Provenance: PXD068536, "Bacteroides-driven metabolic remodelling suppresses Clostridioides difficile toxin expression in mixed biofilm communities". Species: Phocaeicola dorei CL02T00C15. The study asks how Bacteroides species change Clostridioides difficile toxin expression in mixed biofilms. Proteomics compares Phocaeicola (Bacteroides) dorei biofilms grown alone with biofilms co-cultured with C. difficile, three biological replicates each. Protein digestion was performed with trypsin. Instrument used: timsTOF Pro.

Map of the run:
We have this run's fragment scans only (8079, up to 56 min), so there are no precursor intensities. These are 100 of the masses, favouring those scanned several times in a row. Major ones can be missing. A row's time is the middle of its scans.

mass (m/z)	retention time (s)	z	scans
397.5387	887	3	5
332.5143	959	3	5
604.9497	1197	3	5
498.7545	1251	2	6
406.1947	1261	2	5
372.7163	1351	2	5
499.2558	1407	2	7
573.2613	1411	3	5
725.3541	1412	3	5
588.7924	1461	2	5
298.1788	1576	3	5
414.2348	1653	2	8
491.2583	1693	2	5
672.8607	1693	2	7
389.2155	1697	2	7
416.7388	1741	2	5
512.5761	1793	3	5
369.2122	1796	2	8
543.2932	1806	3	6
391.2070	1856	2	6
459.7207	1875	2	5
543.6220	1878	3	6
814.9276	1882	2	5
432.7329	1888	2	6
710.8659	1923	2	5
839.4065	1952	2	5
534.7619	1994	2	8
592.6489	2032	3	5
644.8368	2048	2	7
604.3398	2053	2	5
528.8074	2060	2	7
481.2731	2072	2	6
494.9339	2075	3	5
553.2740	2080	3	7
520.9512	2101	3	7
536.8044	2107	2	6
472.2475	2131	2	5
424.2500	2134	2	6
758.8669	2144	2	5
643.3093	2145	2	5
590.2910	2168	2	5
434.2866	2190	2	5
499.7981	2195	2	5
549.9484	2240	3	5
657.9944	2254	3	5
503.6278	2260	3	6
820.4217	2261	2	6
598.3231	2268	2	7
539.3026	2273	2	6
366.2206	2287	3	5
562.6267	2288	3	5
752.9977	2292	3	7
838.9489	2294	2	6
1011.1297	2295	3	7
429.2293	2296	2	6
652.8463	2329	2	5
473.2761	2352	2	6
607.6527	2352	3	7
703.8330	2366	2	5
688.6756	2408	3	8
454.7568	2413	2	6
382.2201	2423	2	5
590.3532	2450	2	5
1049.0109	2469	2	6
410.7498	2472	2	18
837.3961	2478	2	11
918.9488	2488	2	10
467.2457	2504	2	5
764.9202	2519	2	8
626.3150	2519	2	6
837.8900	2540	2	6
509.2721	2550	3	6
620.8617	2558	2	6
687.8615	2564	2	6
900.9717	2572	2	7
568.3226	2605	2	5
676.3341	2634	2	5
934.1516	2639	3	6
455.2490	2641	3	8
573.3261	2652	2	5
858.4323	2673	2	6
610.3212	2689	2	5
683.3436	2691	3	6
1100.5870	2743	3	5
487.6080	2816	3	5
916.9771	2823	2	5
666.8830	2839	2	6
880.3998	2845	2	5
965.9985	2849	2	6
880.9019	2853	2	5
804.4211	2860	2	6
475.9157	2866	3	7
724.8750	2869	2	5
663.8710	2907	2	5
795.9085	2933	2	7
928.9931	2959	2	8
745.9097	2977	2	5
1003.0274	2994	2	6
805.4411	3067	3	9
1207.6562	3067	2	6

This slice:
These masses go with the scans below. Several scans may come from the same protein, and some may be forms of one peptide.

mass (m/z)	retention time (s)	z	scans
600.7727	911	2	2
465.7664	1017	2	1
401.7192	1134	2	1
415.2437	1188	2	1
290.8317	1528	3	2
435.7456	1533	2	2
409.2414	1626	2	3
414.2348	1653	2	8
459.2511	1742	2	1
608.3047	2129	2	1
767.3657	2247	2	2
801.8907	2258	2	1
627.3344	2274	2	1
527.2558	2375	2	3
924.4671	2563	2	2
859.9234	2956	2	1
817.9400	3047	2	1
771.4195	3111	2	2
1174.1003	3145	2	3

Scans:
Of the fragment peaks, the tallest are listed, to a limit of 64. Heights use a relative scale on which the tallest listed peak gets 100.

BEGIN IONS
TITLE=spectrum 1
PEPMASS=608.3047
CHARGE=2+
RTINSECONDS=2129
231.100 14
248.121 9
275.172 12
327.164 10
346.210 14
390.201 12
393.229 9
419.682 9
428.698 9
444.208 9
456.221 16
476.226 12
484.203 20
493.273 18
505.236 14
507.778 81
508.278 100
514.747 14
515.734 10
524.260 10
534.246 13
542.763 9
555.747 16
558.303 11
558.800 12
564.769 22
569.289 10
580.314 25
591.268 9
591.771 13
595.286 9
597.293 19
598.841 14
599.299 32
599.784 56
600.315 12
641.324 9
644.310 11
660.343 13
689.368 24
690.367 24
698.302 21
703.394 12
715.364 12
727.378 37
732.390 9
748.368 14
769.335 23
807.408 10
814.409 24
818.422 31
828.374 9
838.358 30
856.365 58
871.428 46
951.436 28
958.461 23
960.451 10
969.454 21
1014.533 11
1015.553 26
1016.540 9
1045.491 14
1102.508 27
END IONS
Possible peptides: {"LGSSGSFSFAQK": "99%"}
Source protein: DUF4369 domain-containing protein (FSA04_17700, A0A5C6KYW6)
Ion assignments:
275.172 → y2
327.164 → b4-18
346.210 → y3
493.273 → y4
542.763 → y11-18^2+
580.314 → y5
599.299 → p-18^2+
599.784 → p-17^2+
727.378 → y6
814.409 → y7
871.428 → y8
958.461 → y9
1045.491 → y10
1102.508 → y11

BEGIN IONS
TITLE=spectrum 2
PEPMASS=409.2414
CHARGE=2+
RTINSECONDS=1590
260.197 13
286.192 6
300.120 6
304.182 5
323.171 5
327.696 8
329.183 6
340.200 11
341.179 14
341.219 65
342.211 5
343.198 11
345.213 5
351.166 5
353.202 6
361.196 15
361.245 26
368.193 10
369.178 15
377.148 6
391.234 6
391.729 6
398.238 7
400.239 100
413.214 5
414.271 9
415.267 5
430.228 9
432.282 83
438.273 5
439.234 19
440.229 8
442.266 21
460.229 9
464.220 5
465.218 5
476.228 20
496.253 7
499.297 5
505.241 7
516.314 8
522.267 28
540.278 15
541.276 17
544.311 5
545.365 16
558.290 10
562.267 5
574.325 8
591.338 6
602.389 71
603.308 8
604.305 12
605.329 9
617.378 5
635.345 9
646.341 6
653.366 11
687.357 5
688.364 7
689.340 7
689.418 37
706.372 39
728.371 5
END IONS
Possible peptides: {"QSGLATLK": "99%"}
Source protein: Small ribosomal subunit protein bS16 (rpsP, A0A5C6KMR1)
Ion assignments:
260.197 → y2
329.183 → internal-SGLA
343.198 → internal-GLAT
345.213 → y7^2+
361.245 → y3
368.193 → b4-18
369.178 → b4-17
400.239 → p-18^2+
414.271 → y4-18
432.282 → y4
439.234 → b5-18
540.278 → b6-18
545.365 → y5
558.290 → b6
602.389 → y6
653.366 → b7-18
689.418 → y7

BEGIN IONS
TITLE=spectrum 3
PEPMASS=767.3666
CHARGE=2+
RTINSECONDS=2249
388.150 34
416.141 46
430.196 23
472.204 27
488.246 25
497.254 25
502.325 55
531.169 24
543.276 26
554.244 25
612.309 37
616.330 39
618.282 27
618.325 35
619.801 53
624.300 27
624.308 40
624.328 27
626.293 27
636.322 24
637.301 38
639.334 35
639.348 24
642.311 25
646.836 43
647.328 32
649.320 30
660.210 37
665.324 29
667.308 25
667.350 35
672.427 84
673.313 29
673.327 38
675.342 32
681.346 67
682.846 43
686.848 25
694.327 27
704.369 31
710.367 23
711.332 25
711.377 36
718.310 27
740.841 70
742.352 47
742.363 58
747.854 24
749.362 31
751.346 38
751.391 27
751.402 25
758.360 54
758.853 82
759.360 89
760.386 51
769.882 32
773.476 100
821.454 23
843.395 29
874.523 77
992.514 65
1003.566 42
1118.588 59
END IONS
Possible peptides: {"GDNEDETTGIEIIK": "99%"}
Source protein: Chaperonin GroEL (groL, A0A076J079)
Ion assignments:
416.141 → b4
502.325 → y4
531.169 → b5
624.328 → y11^2+
660.210 → b6
672.427 → y6
681.346 → y12^2+
758.360 → p-18^2+
758.853 → p-17^2+
759.360 → p-17^2+ isotope
773.476 → y7
874.523 → y8
1003.566 → y9
1118.588 → y10

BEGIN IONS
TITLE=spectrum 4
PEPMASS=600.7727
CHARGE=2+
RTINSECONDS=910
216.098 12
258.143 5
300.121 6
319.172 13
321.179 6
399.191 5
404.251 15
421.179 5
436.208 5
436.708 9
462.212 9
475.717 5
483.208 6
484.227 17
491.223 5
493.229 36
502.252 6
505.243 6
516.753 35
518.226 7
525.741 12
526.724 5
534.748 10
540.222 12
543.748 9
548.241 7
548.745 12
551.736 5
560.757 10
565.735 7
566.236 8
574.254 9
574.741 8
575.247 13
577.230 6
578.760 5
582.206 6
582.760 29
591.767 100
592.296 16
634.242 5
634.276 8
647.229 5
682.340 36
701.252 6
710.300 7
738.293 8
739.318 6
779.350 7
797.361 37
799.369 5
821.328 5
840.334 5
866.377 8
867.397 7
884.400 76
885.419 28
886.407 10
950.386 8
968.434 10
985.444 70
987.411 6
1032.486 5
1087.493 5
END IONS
Possible peptides: {"NTTSDYDKEK": "99%"}
Source protein: Chaperonin GroEL (groL, A0A076J079)
Ion assignments:
216.098 → b2
258.143 → y2-18
300.121 → b3-17
399.191 → y6^2+
404.251 → y3
484.227 → y8-18^2+
493.229 → y8^2+
502.252 → y4-17
534.748 → y9-18^2+
543.748 → y9^2+
591.767 → p-18^2+
682.340 → y5
779.350 → y6-18
797.361 → y6
884.400 → y7
968.434 → y8-17
985.444 → y8

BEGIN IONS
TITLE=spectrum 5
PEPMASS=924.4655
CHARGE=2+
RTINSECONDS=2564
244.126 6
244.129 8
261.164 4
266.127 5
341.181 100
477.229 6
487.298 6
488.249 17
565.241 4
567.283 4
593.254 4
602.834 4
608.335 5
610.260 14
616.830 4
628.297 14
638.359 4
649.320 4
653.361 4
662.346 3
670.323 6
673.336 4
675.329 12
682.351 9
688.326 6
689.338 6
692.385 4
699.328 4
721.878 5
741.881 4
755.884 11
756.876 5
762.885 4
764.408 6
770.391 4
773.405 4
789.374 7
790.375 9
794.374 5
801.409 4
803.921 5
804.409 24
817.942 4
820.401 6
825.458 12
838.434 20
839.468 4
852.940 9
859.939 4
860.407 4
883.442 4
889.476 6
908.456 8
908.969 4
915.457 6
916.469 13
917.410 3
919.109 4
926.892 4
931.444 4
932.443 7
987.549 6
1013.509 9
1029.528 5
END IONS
Possible peptides: unidentified

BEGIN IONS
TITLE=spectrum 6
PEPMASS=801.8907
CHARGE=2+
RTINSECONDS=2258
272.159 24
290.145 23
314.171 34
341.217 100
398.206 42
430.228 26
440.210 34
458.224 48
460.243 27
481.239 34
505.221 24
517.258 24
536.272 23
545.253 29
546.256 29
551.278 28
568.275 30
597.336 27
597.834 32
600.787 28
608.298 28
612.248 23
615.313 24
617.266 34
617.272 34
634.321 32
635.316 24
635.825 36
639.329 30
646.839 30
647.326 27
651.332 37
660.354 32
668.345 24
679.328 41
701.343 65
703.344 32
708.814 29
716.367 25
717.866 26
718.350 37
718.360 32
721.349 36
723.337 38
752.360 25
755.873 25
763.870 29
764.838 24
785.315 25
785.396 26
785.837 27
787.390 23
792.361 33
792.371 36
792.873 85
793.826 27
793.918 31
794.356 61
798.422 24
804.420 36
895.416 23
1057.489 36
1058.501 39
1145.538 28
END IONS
Possible peptides: {"GVTAESPYYAGMEVK via the M+1 peak": "45%", "something else": "55%"}
Source protein: 9-O-acetylesterase (CE91St7_30060, A0AA37NK03), if the peptide is right
Ion assignments:
430.228 → a5
440.210 → b5-18
458.224 → b5
517.258 → a6
545.253 → b6
546.256 → y5-17
634.321 → y6
723.337 → y13^2+
763.870 → y14-18^2+
792.371 → p-18^2+
792.873 → p-17^2+
1057.489 → y9
1058.501 → y9 isotope

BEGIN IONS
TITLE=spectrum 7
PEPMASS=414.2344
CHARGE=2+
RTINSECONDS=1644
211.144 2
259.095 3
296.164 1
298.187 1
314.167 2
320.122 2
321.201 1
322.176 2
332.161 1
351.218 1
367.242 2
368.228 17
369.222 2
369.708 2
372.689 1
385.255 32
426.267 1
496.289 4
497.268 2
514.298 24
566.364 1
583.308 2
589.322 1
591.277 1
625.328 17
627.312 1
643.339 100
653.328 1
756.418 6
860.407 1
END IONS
Possible peptides: {"AIEEPLR": "99%"}
Source protein: Chaperonin GroEL (groL, A0A076J079)
Ion assignments:
211.144 → internal-PL
296.164 → b3-18
314.167 → b3
322.176 → y5^2+
367.242 → y3-18
368.228 → y3-17
369.708 → y6-18^2+
385.255 → y3
496.289 → y4-18
497.268 → y4-17
514.298 → y4
625.328 → y5-18
643.339 → y5
756.418 → y6

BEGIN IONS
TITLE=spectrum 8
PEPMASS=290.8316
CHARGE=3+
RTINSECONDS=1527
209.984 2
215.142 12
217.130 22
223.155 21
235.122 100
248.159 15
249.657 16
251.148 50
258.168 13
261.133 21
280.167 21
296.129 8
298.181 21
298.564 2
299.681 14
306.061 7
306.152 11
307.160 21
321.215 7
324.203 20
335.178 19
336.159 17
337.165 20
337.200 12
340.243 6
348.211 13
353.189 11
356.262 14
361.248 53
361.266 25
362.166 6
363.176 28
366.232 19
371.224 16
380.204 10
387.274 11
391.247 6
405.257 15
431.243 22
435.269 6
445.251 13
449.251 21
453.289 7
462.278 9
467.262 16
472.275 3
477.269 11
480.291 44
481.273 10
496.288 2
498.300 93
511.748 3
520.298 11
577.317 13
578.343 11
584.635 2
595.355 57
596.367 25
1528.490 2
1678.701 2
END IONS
Possible peptides: {"FGAPHITK": "90%"}
Source protein: Chaperonin GroEL (groL, A0A076J079)
Ion assignments:
248.159 → y2
249.657 → y4^2+
298.181 → y5^2+
361.248 → y3
363.176 → internal-GAPH
449.251 → internal-PHIT
480.291 → y4-18
481.273 → y4-17
498.300 → y4
595.355 → y5

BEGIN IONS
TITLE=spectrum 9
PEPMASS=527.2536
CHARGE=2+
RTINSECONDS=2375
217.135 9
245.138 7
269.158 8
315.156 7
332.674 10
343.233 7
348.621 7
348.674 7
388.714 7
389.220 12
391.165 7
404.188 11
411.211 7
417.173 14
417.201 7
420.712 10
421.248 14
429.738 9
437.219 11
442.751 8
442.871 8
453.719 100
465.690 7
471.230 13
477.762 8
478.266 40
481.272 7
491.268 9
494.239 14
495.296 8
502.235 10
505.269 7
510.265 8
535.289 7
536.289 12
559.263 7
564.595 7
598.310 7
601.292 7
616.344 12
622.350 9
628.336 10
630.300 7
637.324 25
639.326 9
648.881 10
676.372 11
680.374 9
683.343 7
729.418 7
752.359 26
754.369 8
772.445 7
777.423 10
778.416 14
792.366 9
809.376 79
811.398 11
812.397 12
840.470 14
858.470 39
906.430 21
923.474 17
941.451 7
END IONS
Possible peptides: {"FPGDTVFDR": "99%"}
Source protein: Uncharacterized protein (E1J06_23075, A0AAX2QZH0)
Ion assignments:
217.135 → a2
417.173 → b4
437.219 → y3
453.719 → y8^2+
536.289 → y4
637.324 → y5
752.359 → y6
792.366 → y7-17
809.376 → y7
906.430 → y8

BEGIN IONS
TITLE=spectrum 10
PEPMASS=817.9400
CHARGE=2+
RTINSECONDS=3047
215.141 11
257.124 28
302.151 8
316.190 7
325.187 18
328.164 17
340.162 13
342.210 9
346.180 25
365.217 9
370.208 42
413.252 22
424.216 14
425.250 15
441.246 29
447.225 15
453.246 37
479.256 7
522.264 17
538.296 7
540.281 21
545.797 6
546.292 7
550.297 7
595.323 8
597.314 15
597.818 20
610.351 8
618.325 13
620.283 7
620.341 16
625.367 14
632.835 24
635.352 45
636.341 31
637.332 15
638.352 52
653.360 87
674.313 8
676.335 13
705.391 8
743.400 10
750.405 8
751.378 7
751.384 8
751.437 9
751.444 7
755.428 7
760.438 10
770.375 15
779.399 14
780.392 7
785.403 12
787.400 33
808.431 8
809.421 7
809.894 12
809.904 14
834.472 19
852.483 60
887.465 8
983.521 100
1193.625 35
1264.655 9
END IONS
Possible peptides: no confident match
Seems to contain ions of: ANAIAPGFIITDMTAK (2+, m/z 817.44): b3 257.124, b4 370.208, b5 441.246, b6 538.296, b7 595.323, y7 779.399, y11 1193.625, y12 1264.655

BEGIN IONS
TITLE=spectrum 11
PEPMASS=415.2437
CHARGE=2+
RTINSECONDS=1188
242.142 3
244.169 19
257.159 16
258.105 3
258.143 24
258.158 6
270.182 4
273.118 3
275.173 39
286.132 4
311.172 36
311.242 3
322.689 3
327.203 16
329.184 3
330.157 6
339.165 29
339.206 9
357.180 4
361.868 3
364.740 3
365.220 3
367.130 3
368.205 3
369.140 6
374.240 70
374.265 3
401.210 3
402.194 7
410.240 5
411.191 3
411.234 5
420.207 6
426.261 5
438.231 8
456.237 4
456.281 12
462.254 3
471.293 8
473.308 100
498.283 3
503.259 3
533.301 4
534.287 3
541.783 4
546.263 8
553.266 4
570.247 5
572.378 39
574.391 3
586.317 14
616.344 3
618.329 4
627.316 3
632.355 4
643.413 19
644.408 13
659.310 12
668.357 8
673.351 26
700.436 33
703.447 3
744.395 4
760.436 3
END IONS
Possible peptides: {"EGAVVVQK": "99%"}
Source protein: Chaperonin GroEL (groL, A0A076J079)
Ion assignments:
257.159 → y2-18
258.105 → b3
258.143 → y2-17
270.182 → internal-AVV
275.173 → y2
327.203 → internal-VVQ
329.184 → a4
339.165 → b4-18
357.180 → b4
374.240 → y3
438.231 → b5-18
456.281 → y4-17
473.308 → y4
572.378 → y5
643.413 → y6
700.436 → y7

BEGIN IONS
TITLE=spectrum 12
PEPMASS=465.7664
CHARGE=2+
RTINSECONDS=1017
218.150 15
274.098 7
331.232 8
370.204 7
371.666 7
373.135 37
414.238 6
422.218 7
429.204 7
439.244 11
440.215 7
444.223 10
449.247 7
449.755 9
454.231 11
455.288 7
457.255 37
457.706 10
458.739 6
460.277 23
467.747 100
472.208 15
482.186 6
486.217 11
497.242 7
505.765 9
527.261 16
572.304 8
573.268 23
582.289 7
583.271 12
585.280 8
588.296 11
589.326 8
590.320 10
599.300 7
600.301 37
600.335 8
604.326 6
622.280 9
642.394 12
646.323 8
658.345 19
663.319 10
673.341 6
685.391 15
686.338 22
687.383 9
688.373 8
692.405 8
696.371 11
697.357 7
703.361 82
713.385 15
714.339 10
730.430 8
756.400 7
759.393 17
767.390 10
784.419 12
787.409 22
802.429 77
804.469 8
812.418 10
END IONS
Possible peptides: {"KVNEEIAK": "99%"}
Source protein: Small ribosomal subunit protein bS16 (rpsP, A0A5C6KMR1)
Ion assignments:
218.150 → y2
331.232 → y3
373.135 → internal-NEE
454.231 → b4-17
457.255 → p-17^2+
460.277 → y4
486.217 → internal-NEEI
572.304 → a5
582.289 → b5-18
583.271 → b5-17
589.326 → y5
600.301 → b5
685.391 → a6
686.338 → y6-17
703.361 → y6
713.385 → b6
767.390 → b7-17
784.419 → b7
802.429 → y7

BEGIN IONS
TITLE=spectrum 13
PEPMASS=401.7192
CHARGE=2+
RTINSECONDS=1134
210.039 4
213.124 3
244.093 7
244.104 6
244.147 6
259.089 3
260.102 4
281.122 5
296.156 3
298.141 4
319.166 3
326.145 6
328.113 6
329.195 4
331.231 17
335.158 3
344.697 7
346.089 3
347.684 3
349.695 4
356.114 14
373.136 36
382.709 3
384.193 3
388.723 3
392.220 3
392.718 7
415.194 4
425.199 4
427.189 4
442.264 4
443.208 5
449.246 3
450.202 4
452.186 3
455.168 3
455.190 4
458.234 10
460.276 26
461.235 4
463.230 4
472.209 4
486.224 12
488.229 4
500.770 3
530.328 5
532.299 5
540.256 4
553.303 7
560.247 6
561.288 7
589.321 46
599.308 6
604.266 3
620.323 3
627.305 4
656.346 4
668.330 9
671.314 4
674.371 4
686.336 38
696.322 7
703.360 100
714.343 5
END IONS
Relative to scan 12, the neutral mass is about 128.09 Da lighter. Recurring here: that scan's y3, y4, y5 and y6. Moved by the same mass: that scan's b5 to 472.209 (b4 here).
Possible peptides: {"VNEEIAK": "50%", "something else": "50%"}
Source protein: Small ribosomal subunit protein bS16 (rpsP, A0A5C6KMR1), if the peptide is right
Ion assignments:
244.093 → internal-NE
331.231 → y3
373.136 → internal-NEE
392.718 → p-18^2+
442.264 → y4-18
460.276 → y4
472.209 → b4
589.321 → y5
686.336 → y6-17
703.360 → y6

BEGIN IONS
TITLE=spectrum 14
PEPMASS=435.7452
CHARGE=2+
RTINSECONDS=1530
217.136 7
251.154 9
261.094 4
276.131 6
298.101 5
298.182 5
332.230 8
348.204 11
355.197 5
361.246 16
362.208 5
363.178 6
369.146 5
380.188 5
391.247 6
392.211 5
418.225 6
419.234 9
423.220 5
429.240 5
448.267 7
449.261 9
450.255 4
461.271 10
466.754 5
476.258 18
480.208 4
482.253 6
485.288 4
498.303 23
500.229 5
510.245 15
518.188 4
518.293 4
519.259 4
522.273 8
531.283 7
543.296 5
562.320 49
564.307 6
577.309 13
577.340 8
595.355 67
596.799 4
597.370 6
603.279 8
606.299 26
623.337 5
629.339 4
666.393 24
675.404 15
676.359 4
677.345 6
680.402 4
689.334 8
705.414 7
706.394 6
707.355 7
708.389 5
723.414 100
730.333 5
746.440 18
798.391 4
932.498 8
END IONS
The same neutral mass as scan 8, at another charge and at about the same time. The peaks in common include scan 8's y3, y4, y5 and y5^2+.
Possible peptides: {"FGAPHITK": "99%"}
Source protein: Chaperonin GroEL (groL, A0A076J079)
Ion assignments:
276.131 → b3
298.182 → y5^2+
348.204 → internal-PHI
361.246 → y3
362.208 → y7^2+
363.178 → internal-GAPH
482.253 → a5
498.303 → y4
510.245 → b5
577.340 → y5-18
595.355 → y5
623.337 → b6
666.393 → y6
706.394 → y7-17
723.414 → y7
Probable co-eluting peptide: LMEGEAITEGKK (3+, m/z 435.89): y3 332.230, y4 461.271, y5 562.320, y6 675.404, y7 746.440, y9 932.498

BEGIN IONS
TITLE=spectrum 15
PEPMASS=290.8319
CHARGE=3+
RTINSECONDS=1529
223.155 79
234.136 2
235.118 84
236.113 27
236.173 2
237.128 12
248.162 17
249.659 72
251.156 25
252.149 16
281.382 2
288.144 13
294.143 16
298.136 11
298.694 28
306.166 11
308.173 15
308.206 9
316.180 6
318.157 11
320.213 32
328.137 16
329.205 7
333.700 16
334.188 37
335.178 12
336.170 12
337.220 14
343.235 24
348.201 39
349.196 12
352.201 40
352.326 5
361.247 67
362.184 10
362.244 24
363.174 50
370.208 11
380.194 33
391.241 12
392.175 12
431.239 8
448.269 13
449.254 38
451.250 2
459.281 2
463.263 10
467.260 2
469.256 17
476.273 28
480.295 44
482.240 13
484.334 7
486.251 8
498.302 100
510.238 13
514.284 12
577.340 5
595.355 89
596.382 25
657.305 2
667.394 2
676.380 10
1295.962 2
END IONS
Same precursor as scan 8 and at about the same time. The peaks in common include that scan's y2, y3, y4, y4^2+ and y5.
Possible peptides: {"FGAPHITK": "98%"}
Source protein: Chaperonin GroEL (groL, A0A076J079)
Ion assignments:
248.162 → y2
249.659 → y4^2+
333.700 → y6^2+
343.235 → y3-18
348.201 → internal-PHI
361.247 → y3
363.174 → internal-GAPH
480.295 → y4-18
498.302 → y4
510.238 → b5
577.340 → y5-18
595.355 → y5

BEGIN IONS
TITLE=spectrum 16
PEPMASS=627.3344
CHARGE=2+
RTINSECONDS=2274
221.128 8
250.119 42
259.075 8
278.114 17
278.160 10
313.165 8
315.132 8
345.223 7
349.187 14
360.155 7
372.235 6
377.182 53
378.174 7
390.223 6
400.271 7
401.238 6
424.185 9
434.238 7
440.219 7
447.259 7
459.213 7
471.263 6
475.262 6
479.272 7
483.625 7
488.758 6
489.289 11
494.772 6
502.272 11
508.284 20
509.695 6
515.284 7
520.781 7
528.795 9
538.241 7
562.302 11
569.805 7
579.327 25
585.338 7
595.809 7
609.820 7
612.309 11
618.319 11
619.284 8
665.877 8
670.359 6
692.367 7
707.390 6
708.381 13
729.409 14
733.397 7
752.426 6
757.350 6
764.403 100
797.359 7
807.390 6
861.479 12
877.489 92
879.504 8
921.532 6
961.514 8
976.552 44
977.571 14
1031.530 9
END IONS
Possible peptides: {"NYVLGQAYAVR": "99%"}
Source protein: RagB/SusD family nutrient uptake outer membrane protein (DWW04_08325, A0A412ZGR7)
Ion assignments:
250.119 → a2
278.114 → b2
345.223 → y3
349.187 → a3
360.155 → b3-17
377.182 → b3
508.284 → y4
562.302 → y5-17
579.327 → y5
618.319 → p-18^2+
707.390 → y6
764.403 → y7
877.489 → y8
976.552 → y9

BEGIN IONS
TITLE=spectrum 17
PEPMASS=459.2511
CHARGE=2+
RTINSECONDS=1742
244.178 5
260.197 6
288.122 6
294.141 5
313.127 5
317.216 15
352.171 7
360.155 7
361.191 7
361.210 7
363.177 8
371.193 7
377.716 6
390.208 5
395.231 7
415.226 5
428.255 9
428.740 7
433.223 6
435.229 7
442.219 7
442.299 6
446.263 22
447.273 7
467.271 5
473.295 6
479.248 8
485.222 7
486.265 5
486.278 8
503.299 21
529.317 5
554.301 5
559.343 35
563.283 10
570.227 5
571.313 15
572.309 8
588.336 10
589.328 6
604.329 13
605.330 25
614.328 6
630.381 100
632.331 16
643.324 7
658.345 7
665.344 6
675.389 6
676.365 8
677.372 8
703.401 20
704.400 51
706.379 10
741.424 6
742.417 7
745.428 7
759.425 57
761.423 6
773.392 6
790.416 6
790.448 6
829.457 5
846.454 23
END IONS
Possible peptides: {"ASEALEGLK": "99%"}
Source protein: Chaperonin GroEL (groL, A0A076J079)
Ion assignments:
260.197 → y2
288.122 → b3
317.216 → y3
371.193 → internal-ALEG
415.226 → y8-17^2+
428.255 → y4-18
446.263 → y4
559.343 → y5
630.381 → y6
741.424 → y7-18
759.425 → y7
846.454 → y8

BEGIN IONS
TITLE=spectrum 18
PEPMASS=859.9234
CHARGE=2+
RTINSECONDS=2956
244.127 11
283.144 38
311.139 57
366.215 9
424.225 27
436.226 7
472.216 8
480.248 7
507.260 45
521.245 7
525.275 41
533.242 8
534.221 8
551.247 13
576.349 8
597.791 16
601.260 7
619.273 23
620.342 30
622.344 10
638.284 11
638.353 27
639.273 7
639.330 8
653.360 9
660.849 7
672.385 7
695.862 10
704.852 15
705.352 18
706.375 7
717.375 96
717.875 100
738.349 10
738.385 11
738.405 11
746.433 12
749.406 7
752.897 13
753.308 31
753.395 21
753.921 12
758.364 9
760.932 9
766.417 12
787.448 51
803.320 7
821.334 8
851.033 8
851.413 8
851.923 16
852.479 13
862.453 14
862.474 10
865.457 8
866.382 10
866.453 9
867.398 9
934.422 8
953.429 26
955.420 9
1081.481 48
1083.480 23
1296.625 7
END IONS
Possible peptides: {"FYITIQSLDSDGMTK": "99%"}
Source protein: Dihydroorotase catalytic domain-containing protein (F2Y44_21580, A0A6L3ILJ6)
Ion assignments:
283.144 → a2
311.139 → b2
424.225 → b3
436.226 → y4
507.260 → b4-18
525.275 → b4
533.242 → y5-18
534.221 → y5-17
551.247 → y5
597.791 → y11^2+
620.342 → b5-18
638.284 → y6
638.353 → b5
704.852 → y13^2+
705.352 → y13^2+ isotope
753.308 → y7
766.417 → b6
851.413 → p-17^2+
866.382 → y8
953.429 → y9
1081.481 → y10

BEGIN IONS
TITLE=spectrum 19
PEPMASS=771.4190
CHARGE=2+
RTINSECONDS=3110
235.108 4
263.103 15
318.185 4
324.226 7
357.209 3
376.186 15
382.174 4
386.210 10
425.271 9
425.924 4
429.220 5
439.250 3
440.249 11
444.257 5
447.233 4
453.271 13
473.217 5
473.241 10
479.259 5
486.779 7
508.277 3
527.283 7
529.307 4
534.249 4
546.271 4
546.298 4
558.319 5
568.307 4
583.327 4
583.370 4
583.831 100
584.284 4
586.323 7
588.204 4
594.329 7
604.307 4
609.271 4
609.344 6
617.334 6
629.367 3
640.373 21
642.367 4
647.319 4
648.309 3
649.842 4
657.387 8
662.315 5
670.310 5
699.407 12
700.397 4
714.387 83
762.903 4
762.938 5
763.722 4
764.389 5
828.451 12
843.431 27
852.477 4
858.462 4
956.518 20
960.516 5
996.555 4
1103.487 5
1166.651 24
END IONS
Possible peptides: {"DFLPILEPAVQSGR": "99%"}
Source protein: Chaperonin GroEL (groL, A0A076J079)
Ion assignments:
235.108 → a2
263.103 → b2
324.226 → internal-LPI
376.186 → b3
429.220 → y4-18
447.233 → y4
453.271 → internal-PILE
473.241 → b4
546.298 → y5
568.307 → b5-18
583.831 → y11^2+
586.323 → b5
617.334 → y6
640.373 → y12^2+
699.407 → b6
714.387 → y7
762.903 → p-17^2+
828.451 → b7
843.431 → y8
956.518 → y9
1166.651 → y11

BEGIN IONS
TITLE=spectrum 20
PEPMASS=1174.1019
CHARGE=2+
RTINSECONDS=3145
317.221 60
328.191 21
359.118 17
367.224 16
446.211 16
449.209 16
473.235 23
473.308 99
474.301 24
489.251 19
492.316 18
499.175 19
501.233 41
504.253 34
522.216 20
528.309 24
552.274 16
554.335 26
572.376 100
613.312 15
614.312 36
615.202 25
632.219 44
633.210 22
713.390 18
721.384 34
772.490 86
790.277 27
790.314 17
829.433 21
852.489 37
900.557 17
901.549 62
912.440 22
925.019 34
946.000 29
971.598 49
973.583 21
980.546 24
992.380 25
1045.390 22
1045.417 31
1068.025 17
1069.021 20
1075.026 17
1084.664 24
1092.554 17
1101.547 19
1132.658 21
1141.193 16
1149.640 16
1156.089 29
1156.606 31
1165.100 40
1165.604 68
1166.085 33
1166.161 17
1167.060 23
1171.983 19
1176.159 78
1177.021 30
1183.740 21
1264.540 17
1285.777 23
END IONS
Possible peptides: {"TGDDAGDGTTTATVLAQSIVGVGLK": "90%"}
Source protein: Chaperonin GroEL (groL, A0A076J079)
Ion assignments:
317.221 → y3
359.118 → internal-GDDA
473.308 → y5
499.175 → b6-18
572.376 → y6
632.219 → b7
772.490 → y8
790.277 → b9
900.557 → y9
971.598 → y10
992.380 → b11
1045.417 → b12-18
1084.664 → y11
1165.100 → p-18^2+
1165.604 → p-17^2+
1183.740 → y12

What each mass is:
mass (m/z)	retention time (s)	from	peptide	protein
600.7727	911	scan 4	NTTSDYDKEK	groL
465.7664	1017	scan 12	KVNEEIAK	rpsP
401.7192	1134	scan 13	VNEEIAK (uncertain)	rpsP, if the peptide is right
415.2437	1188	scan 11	EGAVVVQK	groL
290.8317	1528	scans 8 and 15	FGAPHITK	groL
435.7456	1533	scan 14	FGAPHITK	groL
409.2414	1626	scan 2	QSGLATLK	rpsP
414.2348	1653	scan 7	AIEEPLR	groL
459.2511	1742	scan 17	ASEALEGLK	groL
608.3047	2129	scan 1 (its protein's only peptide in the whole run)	LGSSGSFSFAQK	DUF4369 domain-containing protein (A0A5C6KYW6) (rests on one peptide)
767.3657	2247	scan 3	GDNEDETTGIEIIK	groL
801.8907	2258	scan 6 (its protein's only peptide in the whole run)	GVTAESPYYAGMEVK via the M+1 peak (only a guess)	9-O-acetylesterase (A0AA37NK03), if the peptide is right (rests on one peptide)
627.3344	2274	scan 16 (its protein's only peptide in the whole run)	NYVLGQAYAVR	RagB/SusD family nutrient uptake outer membrane protein (A0A412ZGR7) (rests on one peptide)
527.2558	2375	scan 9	FPGDTVFDR	Uncharacterized protein (A0AAX2QZH0)
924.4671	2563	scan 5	not assigned	-
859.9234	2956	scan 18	FYITIQSLDSDGMTK	Dihydroorotase catalytic domain-containing protein (A0A6L3ILJ6)
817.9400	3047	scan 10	not assigned	-
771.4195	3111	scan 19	DFLPILEPAVQSGR	groL
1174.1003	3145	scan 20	TGDDAGDGTTTATVLAQSIVGVGLK	groL

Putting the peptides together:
- Scans 2 and 12: 2 peptides of Small ribosomal subunit protein bS16 (rpsP, A0A5C6KMR1). These scans cover residues 111-118 and 138-145 of its 183 residues. Scan 13 may belong here too.
- Scans 3, 4, 7, 8, 11, 14, 15, 17, 19 and 20: 8 peptides of Chaperonin GroEL (groL, A0A076J079). These scans cover residues 43-50, 80-104, 232-245, 355-364, 422-444, 446-452 and 461-468 of its 545 residues.